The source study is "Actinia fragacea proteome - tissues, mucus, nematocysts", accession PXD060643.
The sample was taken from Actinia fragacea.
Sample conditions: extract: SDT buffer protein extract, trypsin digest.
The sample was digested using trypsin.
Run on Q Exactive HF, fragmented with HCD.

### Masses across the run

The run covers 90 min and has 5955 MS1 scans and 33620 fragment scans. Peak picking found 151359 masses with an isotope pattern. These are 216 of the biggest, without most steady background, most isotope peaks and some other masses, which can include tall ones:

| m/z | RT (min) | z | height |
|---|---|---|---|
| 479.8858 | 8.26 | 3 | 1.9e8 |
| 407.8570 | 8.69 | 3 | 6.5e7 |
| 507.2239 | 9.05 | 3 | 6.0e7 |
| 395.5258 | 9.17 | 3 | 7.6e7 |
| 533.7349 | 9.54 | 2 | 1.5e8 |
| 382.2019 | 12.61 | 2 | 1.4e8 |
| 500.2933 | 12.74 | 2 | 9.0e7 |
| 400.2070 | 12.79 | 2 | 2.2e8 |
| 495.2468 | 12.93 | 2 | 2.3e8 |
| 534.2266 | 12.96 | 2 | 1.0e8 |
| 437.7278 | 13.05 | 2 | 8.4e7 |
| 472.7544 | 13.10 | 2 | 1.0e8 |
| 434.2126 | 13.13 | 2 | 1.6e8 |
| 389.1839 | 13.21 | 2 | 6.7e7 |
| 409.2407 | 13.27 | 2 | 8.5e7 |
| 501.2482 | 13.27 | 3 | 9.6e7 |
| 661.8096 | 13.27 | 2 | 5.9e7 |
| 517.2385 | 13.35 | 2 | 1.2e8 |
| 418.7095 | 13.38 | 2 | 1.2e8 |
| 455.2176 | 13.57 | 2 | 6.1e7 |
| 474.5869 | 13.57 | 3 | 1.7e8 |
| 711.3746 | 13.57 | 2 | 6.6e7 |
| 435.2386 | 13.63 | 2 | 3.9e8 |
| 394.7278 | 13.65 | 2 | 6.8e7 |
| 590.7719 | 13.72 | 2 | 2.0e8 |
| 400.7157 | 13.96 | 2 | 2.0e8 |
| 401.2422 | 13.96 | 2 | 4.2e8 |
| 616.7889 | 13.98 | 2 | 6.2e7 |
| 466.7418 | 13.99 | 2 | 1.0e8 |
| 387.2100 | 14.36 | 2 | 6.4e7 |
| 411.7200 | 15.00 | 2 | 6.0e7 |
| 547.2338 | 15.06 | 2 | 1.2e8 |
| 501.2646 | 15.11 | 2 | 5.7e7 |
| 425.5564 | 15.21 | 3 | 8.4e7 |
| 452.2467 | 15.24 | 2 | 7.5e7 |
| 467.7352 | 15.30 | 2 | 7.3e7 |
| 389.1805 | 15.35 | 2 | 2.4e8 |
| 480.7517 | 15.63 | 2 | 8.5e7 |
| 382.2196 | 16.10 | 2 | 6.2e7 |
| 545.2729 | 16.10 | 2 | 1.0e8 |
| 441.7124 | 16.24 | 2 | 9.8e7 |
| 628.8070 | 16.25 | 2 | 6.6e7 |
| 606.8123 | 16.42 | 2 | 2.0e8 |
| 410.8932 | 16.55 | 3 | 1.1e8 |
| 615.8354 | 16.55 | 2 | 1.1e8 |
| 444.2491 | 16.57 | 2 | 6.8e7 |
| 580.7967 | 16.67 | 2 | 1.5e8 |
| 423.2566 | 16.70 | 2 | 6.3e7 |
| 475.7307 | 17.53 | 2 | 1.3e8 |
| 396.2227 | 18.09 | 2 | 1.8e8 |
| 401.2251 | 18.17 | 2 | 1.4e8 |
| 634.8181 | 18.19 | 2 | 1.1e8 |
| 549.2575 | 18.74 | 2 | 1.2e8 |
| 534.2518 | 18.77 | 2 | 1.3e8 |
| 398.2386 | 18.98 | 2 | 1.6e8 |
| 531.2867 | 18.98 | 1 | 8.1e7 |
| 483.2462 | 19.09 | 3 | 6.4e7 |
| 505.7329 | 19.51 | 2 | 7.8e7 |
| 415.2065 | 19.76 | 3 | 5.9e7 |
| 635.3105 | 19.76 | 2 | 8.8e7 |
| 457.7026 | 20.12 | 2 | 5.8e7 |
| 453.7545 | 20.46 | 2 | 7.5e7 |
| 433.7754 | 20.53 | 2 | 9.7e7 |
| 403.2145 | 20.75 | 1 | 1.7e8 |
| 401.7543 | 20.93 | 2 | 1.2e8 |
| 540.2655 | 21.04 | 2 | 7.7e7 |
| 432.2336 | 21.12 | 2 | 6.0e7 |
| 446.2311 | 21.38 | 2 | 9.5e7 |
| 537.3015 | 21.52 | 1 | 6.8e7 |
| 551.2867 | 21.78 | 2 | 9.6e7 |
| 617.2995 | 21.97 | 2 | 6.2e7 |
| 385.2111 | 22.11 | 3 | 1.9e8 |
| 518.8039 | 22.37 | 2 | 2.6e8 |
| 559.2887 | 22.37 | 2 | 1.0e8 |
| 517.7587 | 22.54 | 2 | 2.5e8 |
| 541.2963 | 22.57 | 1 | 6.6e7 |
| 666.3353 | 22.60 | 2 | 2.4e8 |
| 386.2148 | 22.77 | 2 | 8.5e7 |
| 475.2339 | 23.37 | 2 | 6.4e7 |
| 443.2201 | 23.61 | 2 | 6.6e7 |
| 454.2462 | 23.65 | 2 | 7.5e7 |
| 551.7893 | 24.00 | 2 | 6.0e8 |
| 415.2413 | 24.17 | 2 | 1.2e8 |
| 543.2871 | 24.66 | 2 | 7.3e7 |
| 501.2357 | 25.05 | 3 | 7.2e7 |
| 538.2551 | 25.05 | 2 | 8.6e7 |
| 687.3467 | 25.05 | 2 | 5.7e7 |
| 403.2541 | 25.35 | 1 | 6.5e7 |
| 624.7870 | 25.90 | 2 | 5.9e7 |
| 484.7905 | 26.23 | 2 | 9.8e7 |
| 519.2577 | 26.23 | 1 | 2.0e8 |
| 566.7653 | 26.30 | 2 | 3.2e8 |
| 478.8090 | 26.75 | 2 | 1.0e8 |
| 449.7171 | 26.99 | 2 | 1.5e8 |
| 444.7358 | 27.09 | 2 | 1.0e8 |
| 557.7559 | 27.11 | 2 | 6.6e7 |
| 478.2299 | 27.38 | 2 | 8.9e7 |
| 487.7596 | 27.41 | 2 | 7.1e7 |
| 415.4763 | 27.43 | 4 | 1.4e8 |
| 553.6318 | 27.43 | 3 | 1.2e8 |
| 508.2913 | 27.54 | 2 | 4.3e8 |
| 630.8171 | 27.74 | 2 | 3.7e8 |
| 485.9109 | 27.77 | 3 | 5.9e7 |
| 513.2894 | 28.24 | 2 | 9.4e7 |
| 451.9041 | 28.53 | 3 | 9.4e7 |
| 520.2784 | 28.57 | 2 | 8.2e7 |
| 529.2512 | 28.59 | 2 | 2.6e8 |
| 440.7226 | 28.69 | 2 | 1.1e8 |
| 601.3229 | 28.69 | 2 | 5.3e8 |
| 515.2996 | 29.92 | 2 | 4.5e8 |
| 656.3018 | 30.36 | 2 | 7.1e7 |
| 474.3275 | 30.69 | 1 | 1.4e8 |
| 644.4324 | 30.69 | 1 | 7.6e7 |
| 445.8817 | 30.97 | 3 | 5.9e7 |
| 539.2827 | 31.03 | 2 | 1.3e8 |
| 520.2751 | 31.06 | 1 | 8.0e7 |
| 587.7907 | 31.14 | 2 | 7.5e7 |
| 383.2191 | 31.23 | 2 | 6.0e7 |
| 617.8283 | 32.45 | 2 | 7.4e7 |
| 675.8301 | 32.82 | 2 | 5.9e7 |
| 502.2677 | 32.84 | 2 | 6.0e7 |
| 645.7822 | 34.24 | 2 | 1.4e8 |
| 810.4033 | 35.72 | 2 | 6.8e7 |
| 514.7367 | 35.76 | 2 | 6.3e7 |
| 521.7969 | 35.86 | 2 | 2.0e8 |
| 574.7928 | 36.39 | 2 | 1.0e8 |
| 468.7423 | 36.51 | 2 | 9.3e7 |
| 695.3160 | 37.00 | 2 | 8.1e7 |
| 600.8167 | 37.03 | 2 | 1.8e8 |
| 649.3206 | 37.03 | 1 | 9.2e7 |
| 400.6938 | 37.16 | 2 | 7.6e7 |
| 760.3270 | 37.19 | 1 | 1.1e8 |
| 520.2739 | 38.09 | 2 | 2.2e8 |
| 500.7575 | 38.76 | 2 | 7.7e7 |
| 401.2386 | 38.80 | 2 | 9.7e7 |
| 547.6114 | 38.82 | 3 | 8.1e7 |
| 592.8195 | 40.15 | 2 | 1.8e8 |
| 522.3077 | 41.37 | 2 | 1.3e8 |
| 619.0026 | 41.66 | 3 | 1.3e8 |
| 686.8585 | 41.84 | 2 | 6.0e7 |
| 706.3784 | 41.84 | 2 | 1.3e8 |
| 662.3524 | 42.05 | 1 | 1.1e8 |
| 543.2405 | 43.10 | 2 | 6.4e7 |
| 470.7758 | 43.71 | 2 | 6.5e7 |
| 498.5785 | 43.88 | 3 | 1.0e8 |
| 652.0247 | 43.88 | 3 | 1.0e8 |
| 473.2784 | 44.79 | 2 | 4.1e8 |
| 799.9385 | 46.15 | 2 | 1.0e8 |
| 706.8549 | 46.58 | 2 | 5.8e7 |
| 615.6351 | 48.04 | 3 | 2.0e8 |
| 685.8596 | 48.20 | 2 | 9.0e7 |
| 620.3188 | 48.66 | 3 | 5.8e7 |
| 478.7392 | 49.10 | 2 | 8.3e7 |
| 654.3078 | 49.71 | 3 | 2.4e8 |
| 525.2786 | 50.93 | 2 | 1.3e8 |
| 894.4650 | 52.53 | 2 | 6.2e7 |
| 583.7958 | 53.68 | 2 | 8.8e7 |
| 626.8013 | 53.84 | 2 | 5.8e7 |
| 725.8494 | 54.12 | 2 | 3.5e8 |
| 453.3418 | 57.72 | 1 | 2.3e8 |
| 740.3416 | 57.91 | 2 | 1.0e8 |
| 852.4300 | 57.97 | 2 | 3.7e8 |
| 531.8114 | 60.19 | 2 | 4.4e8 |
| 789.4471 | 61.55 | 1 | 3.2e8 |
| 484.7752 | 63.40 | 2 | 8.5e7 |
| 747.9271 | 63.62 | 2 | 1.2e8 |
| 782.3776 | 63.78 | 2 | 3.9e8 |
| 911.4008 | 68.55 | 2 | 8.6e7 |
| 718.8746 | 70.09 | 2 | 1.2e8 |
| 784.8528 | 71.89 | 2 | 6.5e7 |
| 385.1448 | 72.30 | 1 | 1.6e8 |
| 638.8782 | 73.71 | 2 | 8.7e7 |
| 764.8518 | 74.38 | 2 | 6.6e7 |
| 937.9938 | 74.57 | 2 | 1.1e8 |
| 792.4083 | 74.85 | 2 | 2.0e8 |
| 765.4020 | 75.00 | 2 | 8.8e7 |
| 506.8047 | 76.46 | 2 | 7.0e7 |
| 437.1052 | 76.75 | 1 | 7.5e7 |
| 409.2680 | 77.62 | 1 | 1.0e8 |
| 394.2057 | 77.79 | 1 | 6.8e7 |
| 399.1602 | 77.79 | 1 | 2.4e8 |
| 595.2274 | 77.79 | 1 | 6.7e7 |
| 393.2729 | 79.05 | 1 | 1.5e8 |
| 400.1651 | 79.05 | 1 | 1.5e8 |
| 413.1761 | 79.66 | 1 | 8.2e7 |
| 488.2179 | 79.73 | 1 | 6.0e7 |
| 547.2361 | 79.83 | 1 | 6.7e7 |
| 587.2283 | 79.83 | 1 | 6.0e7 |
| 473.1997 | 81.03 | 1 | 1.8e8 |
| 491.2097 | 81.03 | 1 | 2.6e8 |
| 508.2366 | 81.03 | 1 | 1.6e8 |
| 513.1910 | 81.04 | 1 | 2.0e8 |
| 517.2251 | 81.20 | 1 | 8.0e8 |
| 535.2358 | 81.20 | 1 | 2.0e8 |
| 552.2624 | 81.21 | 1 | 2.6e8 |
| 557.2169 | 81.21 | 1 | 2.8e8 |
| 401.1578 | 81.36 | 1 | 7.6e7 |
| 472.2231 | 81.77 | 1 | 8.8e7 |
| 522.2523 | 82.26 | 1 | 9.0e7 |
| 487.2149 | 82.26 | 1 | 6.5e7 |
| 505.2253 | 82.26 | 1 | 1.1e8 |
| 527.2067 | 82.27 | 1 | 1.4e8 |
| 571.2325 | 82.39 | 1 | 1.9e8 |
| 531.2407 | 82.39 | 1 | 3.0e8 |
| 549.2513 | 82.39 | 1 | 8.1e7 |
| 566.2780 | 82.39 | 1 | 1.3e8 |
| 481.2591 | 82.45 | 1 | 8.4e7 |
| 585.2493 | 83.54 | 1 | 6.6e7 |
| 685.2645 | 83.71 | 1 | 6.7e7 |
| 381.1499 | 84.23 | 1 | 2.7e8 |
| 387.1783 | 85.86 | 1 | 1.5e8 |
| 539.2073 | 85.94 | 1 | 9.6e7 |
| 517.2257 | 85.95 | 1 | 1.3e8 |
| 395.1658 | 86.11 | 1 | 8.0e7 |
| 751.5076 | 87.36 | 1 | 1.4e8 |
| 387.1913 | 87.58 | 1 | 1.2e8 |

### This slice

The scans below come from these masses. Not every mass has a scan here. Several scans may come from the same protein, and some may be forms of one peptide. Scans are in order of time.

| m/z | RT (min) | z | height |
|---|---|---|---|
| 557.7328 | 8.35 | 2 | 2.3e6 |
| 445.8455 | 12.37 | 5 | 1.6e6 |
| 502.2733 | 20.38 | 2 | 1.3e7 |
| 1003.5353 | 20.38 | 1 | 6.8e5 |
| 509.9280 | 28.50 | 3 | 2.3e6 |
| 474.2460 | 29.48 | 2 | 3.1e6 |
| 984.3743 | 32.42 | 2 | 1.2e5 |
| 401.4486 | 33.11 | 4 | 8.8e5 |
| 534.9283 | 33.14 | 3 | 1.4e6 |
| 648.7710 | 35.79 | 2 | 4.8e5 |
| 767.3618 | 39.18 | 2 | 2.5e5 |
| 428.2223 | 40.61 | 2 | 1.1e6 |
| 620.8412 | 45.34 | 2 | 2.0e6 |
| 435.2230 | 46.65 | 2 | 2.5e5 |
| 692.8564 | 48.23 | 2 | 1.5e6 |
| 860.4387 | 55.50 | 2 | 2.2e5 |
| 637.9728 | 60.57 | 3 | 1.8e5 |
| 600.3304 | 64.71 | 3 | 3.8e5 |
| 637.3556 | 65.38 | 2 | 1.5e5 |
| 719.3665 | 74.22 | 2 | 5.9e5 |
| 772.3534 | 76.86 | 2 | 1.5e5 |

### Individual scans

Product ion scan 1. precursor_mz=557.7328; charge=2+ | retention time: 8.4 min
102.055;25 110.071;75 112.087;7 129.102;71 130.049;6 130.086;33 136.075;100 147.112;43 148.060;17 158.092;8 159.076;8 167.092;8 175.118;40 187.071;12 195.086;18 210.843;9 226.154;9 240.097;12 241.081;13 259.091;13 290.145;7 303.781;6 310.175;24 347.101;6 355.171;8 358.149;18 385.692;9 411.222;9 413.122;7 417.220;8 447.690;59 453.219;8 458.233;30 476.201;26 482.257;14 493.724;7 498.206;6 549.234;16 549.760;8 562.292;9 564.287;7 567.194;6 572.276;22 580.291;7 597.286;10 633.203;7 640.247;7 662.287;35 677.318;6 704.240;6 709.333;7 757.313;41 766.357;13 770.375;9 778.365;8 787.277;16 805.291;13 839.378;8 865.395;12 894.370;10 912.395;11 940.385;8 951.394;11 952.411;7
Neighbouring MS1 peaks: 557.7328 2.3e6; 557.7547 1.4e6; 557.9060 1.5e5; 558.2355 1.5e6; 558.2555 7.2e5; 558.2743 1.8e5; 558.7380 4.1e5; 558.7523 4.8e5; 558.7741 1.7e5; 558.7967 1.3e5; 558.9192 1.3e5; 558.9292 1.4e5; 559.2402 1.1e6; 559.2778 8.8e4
Peak identities:
147.112	y1
310.175	y2
411.222	y3
482.257	y4
597.286	y5
757.313	y6
894.370	y7
447.690	y7^2
951.394	y8
476.201	y8^2
358.149	b3
633.203	b5
704.240	b6
805.291	b7
129.102	y1-H2O
130.086	y1-NH3
290.145	y5-H2O^2
787.277	b7-H2O
159.076	internal-DA-CO
167.092	internal-GH-CO
187.071	internal-DA
195.086	internal-GH
347.101	internal-C(cam)DA
413.122	internal-HC(cam)D
110.071	immonium H
136.075	immonium Y
Match: YGHC(cam)DATYK (99%)
Source protein: Proteasome subunit beta (LOC116299225, A0A6P8I584, Actinia tenebrosa)

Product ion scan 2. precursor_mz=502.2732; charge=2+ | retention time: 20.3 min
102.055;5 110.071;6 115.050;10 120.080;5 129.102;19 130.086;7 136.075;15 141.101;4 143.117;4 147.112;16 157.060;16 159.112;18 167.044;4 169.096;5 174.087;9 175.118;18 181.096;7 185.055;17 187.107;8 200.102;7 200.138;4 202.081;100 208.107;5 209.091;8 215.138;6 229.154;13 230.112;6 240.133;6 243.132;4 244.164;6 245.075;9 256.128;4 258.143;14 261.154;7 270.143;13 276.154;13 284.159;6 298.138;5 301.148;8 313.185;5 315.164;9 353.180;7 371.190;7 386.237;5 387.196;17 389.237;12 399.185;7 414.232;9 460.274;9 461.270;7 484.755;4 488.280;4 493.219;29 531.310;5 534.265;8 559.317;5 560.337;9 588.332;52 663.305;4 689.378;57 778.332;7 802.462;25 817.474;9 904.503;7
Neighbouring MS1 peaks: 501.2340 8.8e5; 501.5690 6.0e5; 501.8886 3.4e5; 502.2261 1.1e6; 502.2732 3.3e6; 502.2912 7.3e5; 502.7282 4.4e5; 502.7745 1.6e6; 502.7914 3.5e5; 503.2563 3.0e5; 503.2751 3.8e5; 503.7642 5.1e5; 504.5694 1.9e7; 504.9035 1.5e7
Peak identities:
147.112	y1
276.154	y2
389.237	y3
460.274	y4
531.310	y5
588.332	y6
689.378	y7
802.462	y8
202.081	b2
315.164	b3
129.102	y1-H2O
130.086	y1-NH3
258.143	y2-H2O
185.055	b2-NH3
298.138	b3-NH3
399.185	b4-NH3
174.087	a2
200.102	internal-GAA
215.138	internal-LT
230.112	internal-TGA
243.132	internal-LE
301.148	internal-TGAA
313.185	internal-GAAL
102.055	immonium E
Match: SNLTGAALEK (99%)
Source protein: Calmodulin-like (LOC116300054, A0A6P8IDX1, Actinia tenebrosa)

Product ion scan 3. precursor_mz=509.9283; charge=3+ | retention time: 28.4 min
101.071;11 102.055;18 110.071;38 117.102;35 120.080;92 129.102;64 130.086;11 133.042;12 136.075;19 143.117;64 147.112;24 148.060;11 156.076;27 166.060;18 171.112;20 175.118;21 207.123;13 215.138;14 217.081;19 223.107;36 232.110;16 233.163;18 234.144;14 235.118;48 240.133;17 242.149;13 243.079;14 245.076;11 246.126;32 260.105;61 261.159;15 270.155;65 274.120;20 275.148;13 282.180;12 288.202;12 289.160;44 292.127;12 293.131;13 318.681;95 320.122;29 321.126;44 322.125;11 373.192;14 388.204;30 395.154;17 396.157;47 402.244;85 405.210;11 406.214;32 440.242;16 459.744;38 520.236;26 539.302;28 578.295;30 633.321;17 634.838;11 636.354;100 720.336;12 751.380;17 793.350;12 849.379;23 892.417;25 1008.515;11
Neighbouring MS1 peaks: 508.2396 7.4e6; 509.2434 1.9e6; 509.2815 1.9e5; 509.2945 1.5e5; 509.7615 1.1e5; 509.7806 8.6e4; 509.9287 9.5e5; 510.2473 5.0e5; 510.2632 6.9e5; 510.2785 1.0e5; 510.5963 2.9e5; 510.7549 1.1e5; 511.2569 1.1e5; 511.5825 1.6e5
Peak identities:
175.118	y1
289.160	y3
402.244	y4
539.302	y5
270.155	y5^2
636.354	y6
318.681	y6^2
751.380	y7
440.242	y8^2
1008.515	y9
578.295	y10^2
634.838	y11^2
260.105	b2
373.192	b3
892.417	b7
232.110	a2
143.117	internal-LG-CO
171.112	internal-LG
207.123	internal-PH-CO
233.163	internal-IF-CO
235.118	internal-PH
246.126	internal-C(cam)I-CO
261.159	internal-IF
274.120	internal-C(cam)I
405.210	internal-FEK
520.236	internal-FEKD
102.055	immonium E
110.071	immonium H
120.080	immonium F
133.042	immonium C(cam)
Match: VC(cam)IFEKDPHLGGR (75%)

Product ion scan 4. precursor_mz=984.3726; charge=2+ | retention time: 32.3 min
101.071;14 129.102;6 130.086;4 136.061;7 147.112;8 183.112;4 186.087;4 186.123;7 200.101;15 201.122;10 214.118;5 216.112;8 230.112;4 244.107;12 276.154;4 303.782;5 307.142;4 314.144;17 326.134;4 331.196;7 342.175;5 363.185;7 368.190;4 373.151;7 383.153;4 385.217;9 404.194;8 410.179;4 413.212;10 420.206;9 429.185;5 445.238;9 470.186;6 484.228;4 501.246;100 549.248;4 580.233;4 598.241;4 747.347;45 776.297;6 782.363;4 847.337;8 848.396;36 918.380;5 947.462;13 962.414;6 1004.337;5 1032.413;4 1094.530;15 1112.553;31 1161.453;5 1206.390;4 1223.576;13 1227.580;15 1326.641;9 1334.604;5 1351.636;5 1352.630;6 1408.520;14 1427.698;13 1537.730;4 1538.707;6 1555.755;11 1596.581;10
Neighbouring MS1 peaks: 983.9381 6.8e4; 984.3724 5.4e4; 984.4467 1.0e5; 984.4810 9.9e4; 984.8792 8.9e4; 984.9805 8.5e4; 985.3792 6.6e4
Peak identities:
147.112	y1
307.142	y2
404.194	y3
501.246	y4
776.297	y6
847.337	y7
918.380	y8
1032.413	y9
1161.453	y10
1408.520	y12
1596.581	y14
244.107	b2
429.185	b4
129.102	y1-H2O
130.086	y1-NH3
216.112	a2
101.071	immonium Q
Match: GWQGMSC(cam)ENAAC(cam)DPPC(cam)K (99%)
Source protein: von Willebrand factor-like (LOC116300689, A0A6P8IFE2, Actinia tenebrosa)

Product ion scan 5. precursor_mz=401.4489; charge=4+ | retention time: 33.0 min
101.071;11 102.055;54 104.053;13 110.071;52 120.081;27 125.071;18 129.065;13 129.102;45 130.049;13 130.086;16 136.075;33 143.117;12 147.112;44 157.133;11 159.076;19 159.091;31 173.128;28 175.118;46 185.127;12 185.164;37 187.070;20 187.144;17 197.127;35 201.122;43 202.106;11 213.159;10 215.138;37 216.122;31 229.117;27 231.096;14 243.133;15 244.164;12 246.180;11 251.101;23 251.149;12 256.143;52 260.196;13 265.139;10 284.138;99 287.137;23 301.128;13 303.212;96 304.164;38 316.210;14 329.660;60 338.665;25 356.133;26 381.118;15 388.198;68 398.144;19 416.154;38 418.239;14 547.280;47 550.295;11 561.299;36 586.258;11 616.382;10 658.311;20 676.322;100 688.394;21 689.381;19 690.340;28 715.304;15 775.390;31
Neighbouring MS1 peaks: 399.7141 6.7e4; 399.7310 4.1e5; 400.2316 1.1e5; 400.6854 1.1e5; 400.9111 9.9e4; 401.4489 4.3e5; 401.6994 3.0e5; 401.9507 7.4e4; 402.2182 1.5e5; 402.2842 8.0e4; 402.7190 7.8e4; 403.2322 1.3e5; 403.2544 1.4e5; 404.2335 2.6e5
Peak identities:
175.118	y1
303.212	y2
418.239	y3
547.280	y4
676.322	y5
338.665	y5^2
775.390	y6
388.198	y6^2
416.154	b3
586.258	b5
715.304	b6
265.139	y4-H2O^2
658.311	y5-H2O
329.660	y5-H2O^2
398.144	b3-H2O
251.101	a2
102.055	immonium E
110.071	immonium H
136.075	immonium Y
Match: DYHIGELVEEDKR (99%)
Source protein: Cytochrome b5 (LOC116288336, A0A6P8H6I2, Actinia tenebrosa)

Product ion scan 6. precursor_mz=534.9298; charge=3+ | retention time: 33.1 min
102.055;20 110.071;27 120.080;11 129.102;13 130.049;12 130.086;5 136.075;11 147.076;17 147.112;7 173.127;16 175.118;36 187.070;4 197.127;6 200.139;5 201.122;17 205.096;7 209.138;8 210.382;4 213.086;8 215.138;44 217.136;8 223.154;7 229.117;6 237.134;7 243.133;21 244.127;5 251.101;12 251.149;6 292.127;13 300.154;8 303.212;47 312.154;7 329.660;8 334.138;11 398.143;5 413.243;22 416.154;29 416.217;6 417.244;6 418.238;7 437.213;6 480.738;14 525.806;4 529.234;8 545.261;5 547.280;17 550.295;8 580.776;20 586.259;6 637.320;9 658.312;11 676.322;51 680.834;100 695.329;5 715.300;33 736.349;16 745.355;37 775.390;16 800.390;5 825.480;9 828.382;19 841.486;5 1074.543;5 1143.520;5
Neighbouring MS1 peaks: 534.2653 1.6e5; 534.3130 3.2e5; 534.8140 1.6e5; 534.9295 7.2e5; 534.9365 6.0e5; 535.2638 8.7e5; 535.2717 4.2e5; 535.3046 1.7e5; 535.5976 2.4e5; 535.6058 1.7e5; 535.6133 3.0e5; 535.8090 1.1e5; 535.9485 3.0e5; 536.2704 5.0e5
The same neutral mass as scan 5, at another charge and at about the same time. Recurring here: scan 5's b5, b6, y1, y2, y3, y4, y5 and y6.
Peak identities:
175.118	y1
303.212	y2
418.238	y3
547.280	y4
676.322	y5
775.390	y6
1074.543	y9
416.154	b3
529.234	b4
586.259	b5
715.300	b6
828.382	b7
658.312	y5-H2O
329.660	y5-H2O^2
398.143	b3-H2O
251.101	a2
800.390	a7
300.154	internal-IGE
437.213	internal-HIGE
102.055	immonium E
110.071	immonium H
136.075	immonium Y
Match: DYHIGELVEEDKR (99%)
Source protein: Cytochrome b5 (LOC116288336, A0A6P8H6I2, Actinia tenebrosa)

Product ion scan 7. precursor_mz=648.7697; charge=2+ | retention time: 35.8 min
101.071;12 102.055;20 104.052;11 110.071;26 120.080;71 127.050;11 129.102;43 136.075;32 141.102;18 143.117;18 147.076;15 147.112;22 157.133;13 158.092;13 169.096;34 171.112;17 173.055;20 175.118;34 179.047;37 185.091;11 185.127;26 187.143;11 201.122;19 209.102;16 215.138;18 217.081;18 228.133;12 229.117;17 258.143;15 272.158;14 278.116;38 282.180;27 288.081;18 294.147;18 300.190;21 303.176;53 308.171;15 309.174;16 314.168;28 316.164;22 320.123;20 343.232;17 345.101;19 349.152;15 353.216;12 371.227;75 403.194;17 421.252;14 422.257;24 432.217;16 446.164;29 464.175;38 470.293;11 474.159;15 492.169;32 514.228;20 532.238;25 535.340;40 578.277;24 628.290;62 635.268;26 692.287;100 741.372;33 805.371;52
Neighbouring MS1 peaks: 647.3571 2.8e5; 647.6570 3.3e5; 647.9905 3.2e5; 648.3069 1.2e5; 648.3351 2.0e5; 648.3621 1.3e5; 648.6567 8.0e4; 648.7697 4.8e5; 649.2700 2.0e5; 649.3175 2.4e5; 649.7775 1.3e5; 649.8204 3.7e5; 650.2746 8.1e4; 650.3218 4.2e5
Peak identities:
147.112	y1
294.147	y2
635.268	y5
692.287	y6
805.371	y7
403.194	y7^2
173.055	b2
288.081	b3
345.101	b4
492.169	b5
129.102	y1-H2O
628.290	y6-CH4SO
741.372	y7-CH4SO
474.159	b5-H2O
464.175	a5
320.123	internal-DGF
102.055	immonium E
104.052	immonium M
120.080	immonium F
Match: N(deam)GDGFIGPDEM(ox)K (98%)
Source protein: Calmodulin-like (LOC116300054, A0A6P8IDX1, Actinia tenebrosa)

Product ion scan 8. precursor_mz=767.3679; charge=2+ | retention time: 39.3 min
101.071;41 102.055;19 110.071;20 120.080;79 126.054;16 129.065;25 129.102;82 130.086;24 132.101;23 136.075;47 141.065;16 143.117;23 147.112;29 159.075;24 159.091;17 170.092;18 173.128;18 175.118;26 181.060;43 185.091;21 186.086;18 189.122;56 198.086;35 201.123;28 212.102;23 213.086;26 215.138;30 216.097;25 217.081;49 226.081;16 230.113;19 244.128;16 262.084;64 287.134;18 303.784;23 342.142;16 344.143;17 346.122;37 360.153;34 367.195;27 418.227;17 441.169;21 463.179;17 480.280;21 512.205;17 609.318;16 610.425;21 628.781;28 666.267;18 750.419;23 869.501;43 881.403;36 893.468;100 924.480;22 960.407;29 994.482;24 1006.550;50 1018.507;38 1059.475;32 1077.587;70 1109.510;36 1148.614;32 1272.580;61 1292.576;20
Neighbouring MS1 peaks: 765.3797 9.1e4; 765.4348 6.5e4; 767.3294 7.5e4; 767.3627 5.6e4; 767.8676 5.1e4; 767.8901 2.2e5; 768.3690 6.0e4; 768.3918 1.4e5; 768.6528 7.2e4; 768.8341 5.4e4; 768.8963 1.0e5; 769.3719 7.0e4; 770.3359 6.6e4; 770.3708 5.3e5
Peak identities:
132.101	y1
189.122	y2
418.227	y5
217.081	b2
346.122	b3
960.407	b8
1059.475	b9
628.781	b12-H2O^2
102.055	immonium E
Match: TDELKEEDVGTGAGL (85%)
Source protein: T-complex protein 1 subunit gamma (LOC116306122, A0A6P8IY04, Actinia tenebrosa)

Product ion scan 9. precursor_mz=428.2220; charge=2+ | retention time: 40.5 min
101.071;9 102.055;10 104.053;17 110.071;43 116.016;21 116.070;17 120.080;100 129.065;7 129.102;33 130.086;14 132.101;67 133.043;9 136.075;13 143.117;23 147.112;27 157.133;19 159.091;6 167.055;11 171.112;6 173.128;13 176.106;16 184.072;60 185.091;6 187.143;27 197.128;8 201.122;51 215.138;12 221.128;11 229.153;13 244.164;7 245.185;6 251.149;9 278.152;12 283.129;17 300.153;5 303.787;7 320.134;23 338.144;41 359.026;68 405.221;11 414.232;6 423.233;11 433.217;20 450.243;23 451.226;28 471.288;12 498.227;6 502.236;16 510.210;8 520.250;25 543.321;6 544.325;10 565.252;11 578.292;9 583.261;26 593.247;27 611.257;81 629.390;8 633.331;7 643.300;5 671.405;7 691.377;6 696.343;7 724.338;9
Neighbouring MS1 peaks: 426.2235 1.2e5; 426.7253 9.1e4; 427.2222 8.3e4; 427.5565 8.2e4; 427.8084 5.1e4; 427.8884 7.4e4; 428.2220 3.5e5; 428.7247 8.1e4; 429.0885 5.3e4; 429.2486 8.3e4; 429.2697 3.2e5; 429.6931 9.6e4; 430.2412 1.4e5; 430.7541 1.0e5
Peak identities:
132.101	y1
245.185	y2
338.144	b3
451.226	b4
611.257	b5
724.338	b6
320.134	b3-H2O
433.217	b4-H2O
593.247	b5-H2O
102.055	a1
423.233	a4
583.261	a5
696.343	a6
110.071	immonium H
133.043	immonium C(cam)
Match: EAHLC(cam)IL (90%)
Source protein: 40S ribosomal protein S12 (LOC116295914, A0A6P8HWH4, Actinia tenebrosa)

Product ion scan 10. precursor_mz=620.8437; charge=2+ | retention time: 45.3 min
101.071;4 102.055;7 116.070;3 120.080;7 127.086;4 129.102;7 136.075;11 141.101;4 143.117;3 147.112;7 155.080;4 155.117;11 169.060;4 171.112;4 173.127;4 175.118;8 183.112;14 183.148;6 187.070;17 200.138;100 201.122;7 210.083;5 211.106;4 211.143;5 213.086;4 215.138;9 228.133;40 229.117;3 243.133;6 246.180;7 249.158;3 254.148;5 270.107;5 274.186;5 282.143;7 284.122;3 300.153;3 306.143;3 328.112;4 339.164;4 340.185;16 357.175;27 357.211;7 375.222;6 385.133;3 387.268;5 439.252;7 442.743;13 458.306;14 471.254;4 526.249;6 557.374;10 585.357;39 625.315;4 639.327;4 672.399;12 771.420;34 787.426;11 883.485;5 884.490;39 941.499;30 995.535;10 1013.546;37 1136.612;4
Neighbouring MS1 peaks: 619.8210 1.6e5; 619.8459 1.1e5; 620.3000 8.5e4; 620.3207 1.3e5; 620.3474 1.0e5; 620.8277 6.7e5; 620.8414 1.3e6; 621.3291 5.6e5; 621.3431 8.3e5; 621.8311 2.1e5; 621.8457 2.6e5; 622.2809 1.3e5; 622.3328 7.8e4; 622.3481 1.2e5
Peak identities:
147.112	y1
246.180	y2
375.222	y3
585.357	y5
771.420	y7
1013.546	y9
228.133	b2
357.175	b3
129.102	y1-H2O
357.211	y3-H2O
995.535	y9-H2O
211.106	b2-NH3
339.164	b3-H2O
200.138	a2
143.117	internal-IG-CO
169.060	internal-GE-H2O
171.112	internal-IG
183.148	internal-PI-CO
187.070	internal-GE
201.122	internal-EV-CO
211.143	internal-PI
215.138	internal-IE-CO
229.117	internal-EV
243.133	internal-IE
282.143	internal-EIG-H2O
284.122	internal-GEP
300.153	internal-EIG
340.185	internal-EPI
439.252	internal-PIEV
102.055	immonium E
Match: NIEIGEPIEVK (99%)
Source protein: Proteasome subunit beta (LOC116299225, A0A6P8I584, Actinia tenebrosa)

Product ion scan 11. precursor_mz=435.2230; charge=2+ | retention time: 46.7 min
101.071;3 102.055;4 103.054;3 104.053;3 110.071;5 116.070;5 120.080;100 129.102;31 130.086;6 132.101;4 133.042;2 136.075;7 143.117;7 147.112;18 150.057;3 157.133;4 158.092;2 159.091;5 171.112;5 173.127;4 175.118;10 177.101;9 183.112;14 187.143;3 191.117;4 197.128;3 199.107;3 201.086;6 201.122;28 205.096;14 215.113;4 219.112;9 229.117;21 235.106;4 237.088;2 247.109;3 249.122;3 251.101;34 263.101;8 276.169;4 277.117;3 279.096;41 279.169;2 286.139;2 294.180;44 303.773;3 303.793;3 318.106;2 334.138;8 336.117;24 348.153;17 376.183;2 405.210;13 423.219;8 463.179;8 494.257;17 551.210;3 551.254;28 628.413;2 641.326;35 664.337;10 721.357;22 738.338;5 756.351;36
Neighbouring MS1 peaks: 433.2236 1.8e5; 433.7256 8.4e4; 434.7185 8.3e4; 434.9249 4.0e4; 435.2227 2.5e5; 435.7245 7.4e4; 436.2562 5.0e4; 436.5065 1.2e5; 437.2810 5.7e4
Peak identities:
147.112	y1
294.180	y2
423.219	y3
494.257	y4
641.326	y5
756.351	y6
229.117	b2
376.183	b3
129.102	y1-H2O
130.086	y1-NH3
276.169	y2-H2O
405.210	y3-H2O
738.338	y6-H2O
201.122	a2
191.117	internal-FA-CO
201.086	internal-AE
219.112	internal-FA
235.106	internal-DF-CO
249.122	internal-EF-CO
263.101	internal-DF
277.117	internal-EF
334.138	internal-DFA
348.153	internal-FAE
463.179	internal-DFAE
102.055	immonium E
120.080	immonium F
Match: LDFAEFK (95%)
Source protein: Calcyphosin-like protein isoform X1 (LOC116299161, A0A6P8I8T6, Actinia tenebrosa)

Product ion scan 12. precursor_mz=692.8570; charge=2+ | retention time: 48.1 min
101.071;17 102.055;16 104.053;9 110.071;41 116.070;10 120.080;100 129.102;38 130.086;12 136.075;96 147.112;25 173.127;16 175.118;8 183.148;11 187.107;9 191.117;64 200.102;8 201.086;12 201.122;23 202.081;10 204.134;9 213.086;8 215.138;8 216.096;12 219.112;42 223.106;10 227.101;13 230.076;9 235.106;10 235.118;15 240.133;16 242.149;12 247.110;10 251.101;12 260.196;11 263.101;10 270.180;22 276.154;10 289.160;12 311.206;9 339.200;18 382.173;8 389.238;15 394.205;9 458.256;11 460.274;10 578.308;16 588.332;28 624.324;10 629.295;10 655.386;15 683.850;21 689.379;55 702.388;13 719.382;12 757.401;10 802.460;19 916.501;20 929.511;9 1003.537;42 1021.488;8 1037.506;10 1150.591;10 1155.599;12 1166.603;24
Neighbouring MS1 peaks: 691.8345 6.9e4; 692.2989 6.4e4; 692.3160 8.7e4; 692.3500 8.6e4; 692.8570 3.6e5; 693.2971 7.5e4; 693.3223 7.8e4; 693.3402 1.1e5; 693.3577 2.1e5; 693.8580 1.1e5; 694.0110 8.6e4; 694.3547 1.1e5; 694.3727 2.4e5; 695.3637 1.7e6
Relative to scan 2, the neutral mass is about 381.17 Da heavier. Shared peaks include that scan's y1, y2, y3, y4, y6, y7 and y8.
Peak identities:
147.112	y1
276.154	y2
389.238	y3
460.274	y4
588.332	y6
689.379	y7
802.460	y8
916.501	y9
1003.537	y10
1166.603	y11
219.112	b2
382.173	b3
129.102	y1-H2O
130.086	y1-NH3
191.117	a2
683.850	precursor-H2O^2
200.102	internal-GAA
202.081	internal-SN
215.138	internal-LT
223.106	internal-YS-CO
251.101	internal-YS
102.055	immonium E
120.080	immonium F
136.075	immonium Y
Match: AFYSNLTGAALEK (99%)
Source protein: Calmodulin-like (LOC116300054, A0A6P8IDX1, Actinia tenebrosa)

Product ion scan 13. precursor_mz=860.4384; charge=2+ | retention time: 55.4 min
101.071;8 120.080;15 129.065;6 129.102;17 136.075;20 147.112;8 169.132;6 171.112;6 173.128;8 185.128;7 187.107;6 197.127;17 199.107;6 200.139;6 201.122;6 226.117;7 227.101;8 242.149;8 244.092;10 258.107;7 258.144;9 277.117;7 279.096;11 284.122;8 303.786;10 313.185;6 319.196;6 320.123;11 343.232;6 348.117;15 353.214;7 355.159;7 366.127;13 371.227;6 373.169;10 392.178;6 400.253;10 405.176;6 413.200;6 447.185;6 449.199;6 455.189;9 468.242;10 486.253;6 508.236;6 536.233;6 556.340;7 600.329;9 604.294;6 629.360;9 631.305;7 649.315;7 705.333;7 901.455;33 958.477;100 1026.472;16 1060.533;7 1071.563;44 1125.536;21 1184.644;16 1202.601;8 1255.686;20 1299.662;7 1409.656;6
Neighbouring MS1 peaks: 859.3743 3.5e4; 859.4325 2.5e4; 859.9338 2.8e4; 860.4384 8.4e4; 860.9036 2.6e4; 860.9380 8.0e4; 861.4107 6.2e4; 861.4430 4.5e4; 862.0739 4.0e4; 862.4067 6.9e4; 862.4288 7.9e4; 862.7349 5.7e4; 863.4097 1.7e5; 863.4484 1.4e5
Peak identities:
147.112	y1
319.196	y3
901.455	y8
958.477	y9
1071.563	y10
1184.644	y11
1255.686	y12
279.096	b2
366.127	b3
536.233	b5
649.315	b6
129.102	y1-H2O
200.139	y2-H2O
201.122	y2-NH3
348.117	b3-H2O
447.185	b4-H2O
631.305	b6-H2O
508.236	a5
171.112	internal-VA
185.128	internal-AL
187.107	internal-SV
199.107	internal-PE-CO
227.101	internal-PE
244.092	internal-EN
258.144	internal-SVA
284.122	internal-GPE
371.227	internal-SVAL
373.169	internal-DSVA
136.075	immonium Y
Match: YDSVALLGPENELTAK (99%)
Source protein: Presequence protease, mitochondrial (LOC116298996, A0A6P8I4G8, Actinia tenebrosa)

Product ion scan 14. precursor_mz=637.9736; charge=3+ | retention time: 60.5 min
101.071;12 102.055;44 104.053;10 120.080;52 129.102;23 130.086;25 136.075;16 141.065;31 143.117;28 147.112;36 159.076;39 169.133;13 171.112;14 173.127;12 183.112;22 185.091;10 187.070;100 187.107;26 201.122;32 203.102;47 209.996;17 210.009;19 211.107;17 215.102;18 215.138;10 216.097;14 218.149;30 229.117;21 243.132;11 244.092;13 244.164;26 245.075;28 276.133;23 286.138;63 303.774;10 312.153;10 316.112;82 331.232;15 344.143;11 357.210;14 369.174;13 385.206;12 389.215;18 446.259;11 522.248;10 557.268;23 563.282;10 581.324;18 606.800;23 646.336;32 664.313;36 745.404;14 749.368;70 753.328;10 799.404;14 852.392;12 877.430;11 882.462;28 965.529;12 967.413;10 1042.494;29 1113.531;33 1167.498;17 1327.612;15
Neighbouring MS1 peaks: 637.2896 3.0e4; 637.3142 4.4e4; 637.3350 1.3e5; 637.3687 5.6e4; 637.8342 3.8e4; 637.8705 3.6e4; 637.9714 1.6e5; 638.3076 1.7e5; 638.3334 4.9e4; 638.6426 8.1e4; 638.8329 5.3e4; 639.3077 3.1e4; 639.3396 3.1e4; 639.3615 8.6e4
Peak identities:
147.112	y1
218.149	y2
331.232	y3
446.259	y4
646.336	y6
745.404	y7
882.462	y8
1042.494	y9
1113.531	y10
557.268	y10^2
606.800	y11^2
1327.612	y12
664.313	y12^2
749.368	y14^2
187.070	b2
316.112	b3
1167.498	b11
129.102	y1-H2O
130.086	y1-NH3
201.122	y2-NH3
159.076	a2
143.117	internal-GI-CO
171.112	internal-GI
187.107	internal-DV-CO
211.107	internal-EV-H2O
215.102	internal-DV
229.117	internal-EV
245.075	internal-DE
286.138	internal-EVG
344.143	internal-DEV
385.206	internal-VGID
102.055	immonium E
Match: ADEVGIDVAC(cam)HVAEDLAK (99%)
Source protein: Trifunctional enzyme subunit alpha, mitochondrial (LOC116304116, A0A6P8ITU5, Actinia tenebrosa)

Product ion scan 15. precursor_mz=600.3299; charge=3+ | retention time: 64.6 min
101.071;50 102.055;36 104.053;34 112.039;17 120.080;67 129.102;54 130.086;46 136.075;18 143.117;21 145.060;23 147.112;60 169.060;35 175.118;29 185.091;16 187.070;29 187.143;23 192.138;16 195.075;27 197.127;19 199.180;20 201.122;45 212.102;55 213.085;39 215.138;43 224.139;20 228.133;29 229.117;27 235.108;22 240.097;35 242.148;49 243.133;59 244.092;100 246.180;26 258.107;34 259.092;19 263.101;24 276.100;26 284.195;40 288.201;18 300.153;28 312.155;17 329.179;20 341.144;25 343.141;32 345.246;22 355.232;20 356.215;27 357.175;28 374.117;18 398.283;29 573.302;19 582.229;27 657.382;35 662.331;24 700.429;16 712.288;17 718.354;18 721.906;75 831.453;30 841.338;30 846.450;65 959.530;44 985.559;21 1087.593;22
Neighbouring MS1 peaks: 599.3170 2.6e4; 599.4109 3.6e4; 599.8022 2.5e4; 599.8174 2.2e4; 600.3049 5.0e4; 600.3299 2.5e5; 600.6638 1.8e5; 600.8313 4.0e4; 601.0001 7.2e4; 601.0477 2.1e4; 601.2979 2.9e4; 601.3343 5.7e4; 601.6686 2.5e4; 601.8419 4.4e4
Peak identities: nothing assigned
Match: none found

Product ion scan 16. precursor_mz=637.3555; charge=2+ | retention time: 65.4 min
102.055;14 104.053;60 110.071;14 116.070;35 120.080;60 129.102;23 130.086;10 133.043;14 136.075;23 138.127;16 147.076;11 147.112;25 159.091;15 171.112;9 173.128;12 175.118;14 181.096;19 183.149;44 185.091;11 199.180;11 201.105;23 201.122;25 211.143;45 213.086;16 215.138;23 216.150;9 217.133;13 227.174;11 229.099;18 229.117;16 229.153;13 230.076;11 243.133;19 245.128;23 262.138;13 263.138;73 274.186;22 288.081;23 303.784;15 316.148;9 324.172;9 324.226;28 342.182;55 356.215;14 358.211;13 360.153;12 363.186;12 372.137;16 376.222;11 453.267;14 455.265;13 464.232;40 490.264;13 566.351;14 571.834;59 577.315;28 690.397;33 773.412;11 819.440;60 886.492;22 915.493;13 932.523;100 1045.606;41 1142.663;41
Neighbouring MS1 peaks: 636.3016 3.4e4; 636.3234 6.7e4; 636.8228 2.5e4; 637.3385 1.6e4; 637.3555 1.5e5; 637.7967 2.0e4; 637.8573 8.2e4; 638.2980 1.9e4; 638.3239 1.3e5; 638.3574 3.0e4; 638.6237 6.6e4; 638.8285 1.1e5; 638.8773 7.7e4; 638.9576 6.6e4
Peak identities:
147.112	y1
262.138	y2
363.186	y3
464.232	y4
577.315	y5
690.397	y6
819.440	y7
932.523	y8
1045.606	y9
1142.663	y10
571.834	y10^2
229.099	b2
342.182	b3
455.265	b4
129.102	y1-H2O
130.086	y1-NH3
915.493	y8-NH3
324.172	b3-H2O
201.105	a2
183.149	internal-PL-CO
199.180	internal-LL-CO
211.143	internal-PL
215.138	internal-IT
227.174	internal-LL
243.133	internal-LE
324.226	internal-PLL
356.215	internal-LLE
453.267	internal-PLLE
566.351	internal-PLLEI
102.055	immonium E
104.053	immonium M
Match: MPLLEIITTDK (99%)
Source protein: Trifunctional enzyme subunit alpha, mitochondrial (LOC116304116, A0A6P8ITU5, Actinia tenebrosa)

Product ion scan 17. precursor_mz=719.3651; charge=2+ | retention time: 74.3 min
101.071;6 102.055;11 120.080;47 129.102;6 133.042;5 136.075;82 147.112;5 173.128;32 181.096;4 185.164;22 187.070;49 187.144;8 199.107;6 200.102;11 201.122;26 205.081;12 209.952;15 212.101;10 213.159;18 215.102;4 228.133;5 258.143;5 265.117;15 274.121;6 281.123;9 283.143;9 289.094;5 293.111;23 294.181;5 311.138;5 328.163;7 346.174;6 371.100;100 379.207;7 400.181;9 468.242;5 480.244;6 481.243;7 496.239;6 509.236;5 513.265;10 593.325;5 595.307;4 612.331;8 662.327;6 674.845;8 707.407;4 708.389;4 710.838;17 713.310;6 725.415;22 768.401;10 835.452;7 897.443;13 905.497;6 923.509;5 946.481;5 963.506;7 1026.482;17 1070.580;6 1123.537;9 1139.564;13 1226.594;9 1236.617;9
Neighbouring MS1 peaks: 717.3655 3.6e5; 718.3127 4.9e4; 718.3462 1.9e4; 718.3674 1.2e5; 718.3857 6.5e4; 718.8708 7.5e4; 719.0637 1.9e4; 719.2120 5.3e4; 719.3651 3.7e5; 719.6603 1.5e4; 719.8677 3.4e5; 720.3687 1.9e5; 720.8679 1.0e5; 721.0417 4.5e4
Peak identities:
205.081	y2
713.310	y6
213.159	b2
612.331	b6
725.415	b7
923.509	b9
1070.580	b10
187.070	y2-H2O
595.307	b6-NH3
707.407	b7-H2O
708.389	b7-NH3
905.497	b9-H2O
185.164	a2
328.163	internal-PTF-H2O
346.174	internal-PTF
400.181	internal-LGDN
509.236	internal-PTFY
102.055	immonium E
120.080	immonium F
136.075	immonium Y
Match: VILGDNLPTFYEG (99%)
Source protein: Proteasome subunit beta (LOC116299225, A0A6P8I584, Actinia tenebrosa)

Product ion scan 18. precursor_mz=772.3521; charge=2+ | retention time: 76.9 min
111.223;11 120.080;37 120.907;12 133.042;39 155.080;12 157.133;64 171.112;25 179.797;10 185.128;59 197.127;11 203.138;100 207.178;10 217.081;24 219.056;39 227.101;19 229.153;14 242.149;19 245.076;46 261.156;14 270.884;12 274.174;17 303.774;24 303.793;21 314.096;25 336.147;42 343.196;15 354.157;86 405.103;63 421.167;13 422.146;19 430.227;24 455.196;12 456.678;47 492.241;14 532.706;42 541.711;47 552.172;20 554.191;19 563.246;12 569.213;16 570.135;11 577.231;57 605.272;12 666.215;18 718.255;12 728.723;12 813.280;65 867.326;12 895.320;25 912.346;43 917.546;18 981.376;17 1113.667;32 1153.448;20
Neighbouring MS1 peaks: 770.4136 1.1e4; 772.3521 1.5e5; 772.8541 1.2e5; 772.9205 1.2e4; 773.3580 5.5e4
Peak identities:
203.138	y2
274.174	y3
245.076	b2
405.103	b3
552.172	b4
666.215	b5
813.280	b6
912.346	b7
185.128	y2-H2O
895.320	b7-NH3
981.376	b8-H2O
1153.448	b10-H2O
217.081	a2
242.149	internal-AVA
343.196	internal-TAVA
422.146	internal-C(cam)FN
569.213	internal-C(cam)FNF
120.080	immonium F
133.042	immonium C(cam)
Match: DEC(cam)FNFVSTAVALA (99%)
Source protein: Proteasome subunit beta (LOC116299225, A0A6P8I584, Actinia tenebrosa)

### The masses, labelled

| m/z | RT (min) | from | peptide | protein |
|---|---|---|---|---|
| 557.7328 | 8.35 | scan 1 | YGHC(cam)DATYK | Proteasome subunit beta (A0A6P8I584) |
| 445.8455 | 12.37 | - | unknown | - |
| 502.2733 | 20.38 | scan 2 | SNLTGAALEK | Calmodulin-like (A0A6P8IDX1) |
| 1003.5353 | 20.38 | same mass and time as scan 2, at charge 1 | SNLTGAALEK | Calmodulin-like (A0A6P8IDX1) |
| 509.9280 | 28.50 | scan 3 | VC(cam)IFEKDPHLGGR (uncertain) | - |
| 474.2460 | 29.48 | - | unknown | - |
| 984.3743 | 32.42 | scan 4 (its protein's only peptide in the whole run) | GWQGMSC(cam)ENAAC(cam)DPPC(cam)K | von Willebrand factor-like (A0A6P8IFE2) (rests on one peptide) |
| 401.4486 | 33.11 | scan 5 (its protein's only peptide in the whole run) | DYHIGELVEEDKR | Cytochrome b5 (A0A6P8H6I2) (rests on one peptide) |
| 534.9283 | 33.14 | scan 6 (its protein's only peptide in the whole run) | DYHIGELVEEDKR | Cytochrome b5 (A0A6P8H6I2) (rests on one peptide) |
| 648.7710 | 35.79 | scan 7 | N(deam)GDGFIGPDEM(ox)K | Calmodulin-like (A0A6P8IDX1) |
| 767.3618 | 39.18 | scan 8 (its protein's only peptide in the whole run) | TDELKEEDVGTGAGL | T-complex protein 1 subunit gamma (A0A6P8IY04) (rests on one peptide) |
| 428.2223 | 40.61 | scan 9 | EAHLC(cam)IL | 40S ribosomal protein S12 (A0A6P8HWH4) |
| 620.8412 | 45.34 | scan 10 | NIEIGEPIEVK | Proteasome subunit beta (A0A6P8I584) |
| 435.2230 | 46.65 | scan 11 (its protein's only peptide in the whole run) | LDFAEFK | Calcyphosin-like protein isoform X1 (A0A6P8I8T6) (rests on one peptide) |
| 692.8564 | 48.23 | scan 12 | AFYSNLTGAALEK | Calmodulin-like (A0A6P8IDX1) |
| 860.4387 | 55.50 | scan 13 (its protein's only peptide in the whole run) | YDSVALLGPENELTAK | Presequence protease, mitochondrial (A0A6P8I4G8) (rests on one peptide) |
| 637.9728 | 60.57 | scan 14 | ADEVGIDVAC(cam)HVAEDLAK | Trifunctional enzyme subunit alpha, mitochondrial (A0A6P8ITU5) |
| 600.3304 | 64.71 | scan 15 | unknown | - |
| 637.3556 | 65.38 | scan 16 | MPLLEIITTDK | Trifunctional enzyme subunit alpha, mitochondrial (A0A6P8ITU5) |
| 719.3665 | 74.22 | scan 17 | VILGDNLPTFYEG | Proteasome subunit beta (A0A6P8I584) |
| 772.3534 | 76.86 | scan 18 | DEC(cam)FNFVSTAVALA | Proteasome subunit beta (A0A6P8I584) |

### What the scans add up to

- Scans 1, 10, 17 and 18: 4 peptides of Proteasome subunit beta (LOC116299225, A0A6P8I584, Actinia tenebrosa). These scans cover residues 95-105, 164-172, 178-191 and 216-228 of its 228 residues.
- Scans 2, 7 and 12: 3 peptides of Calmodulin-like (LOC116300054, A0A6P8IDX1, Actinia tenebrosa). These scans cover residues 96-107 and 112-124 of its 155 residues.
- Scans 14 and 16: 2 peptides of Trifunctional enzyme subunit alpha, mitochondrial (LOC116304116, A0A6P8ITU5, Actinia tenebrosa). These scans cover residues 517-527 and 599-616 of its 772 residues.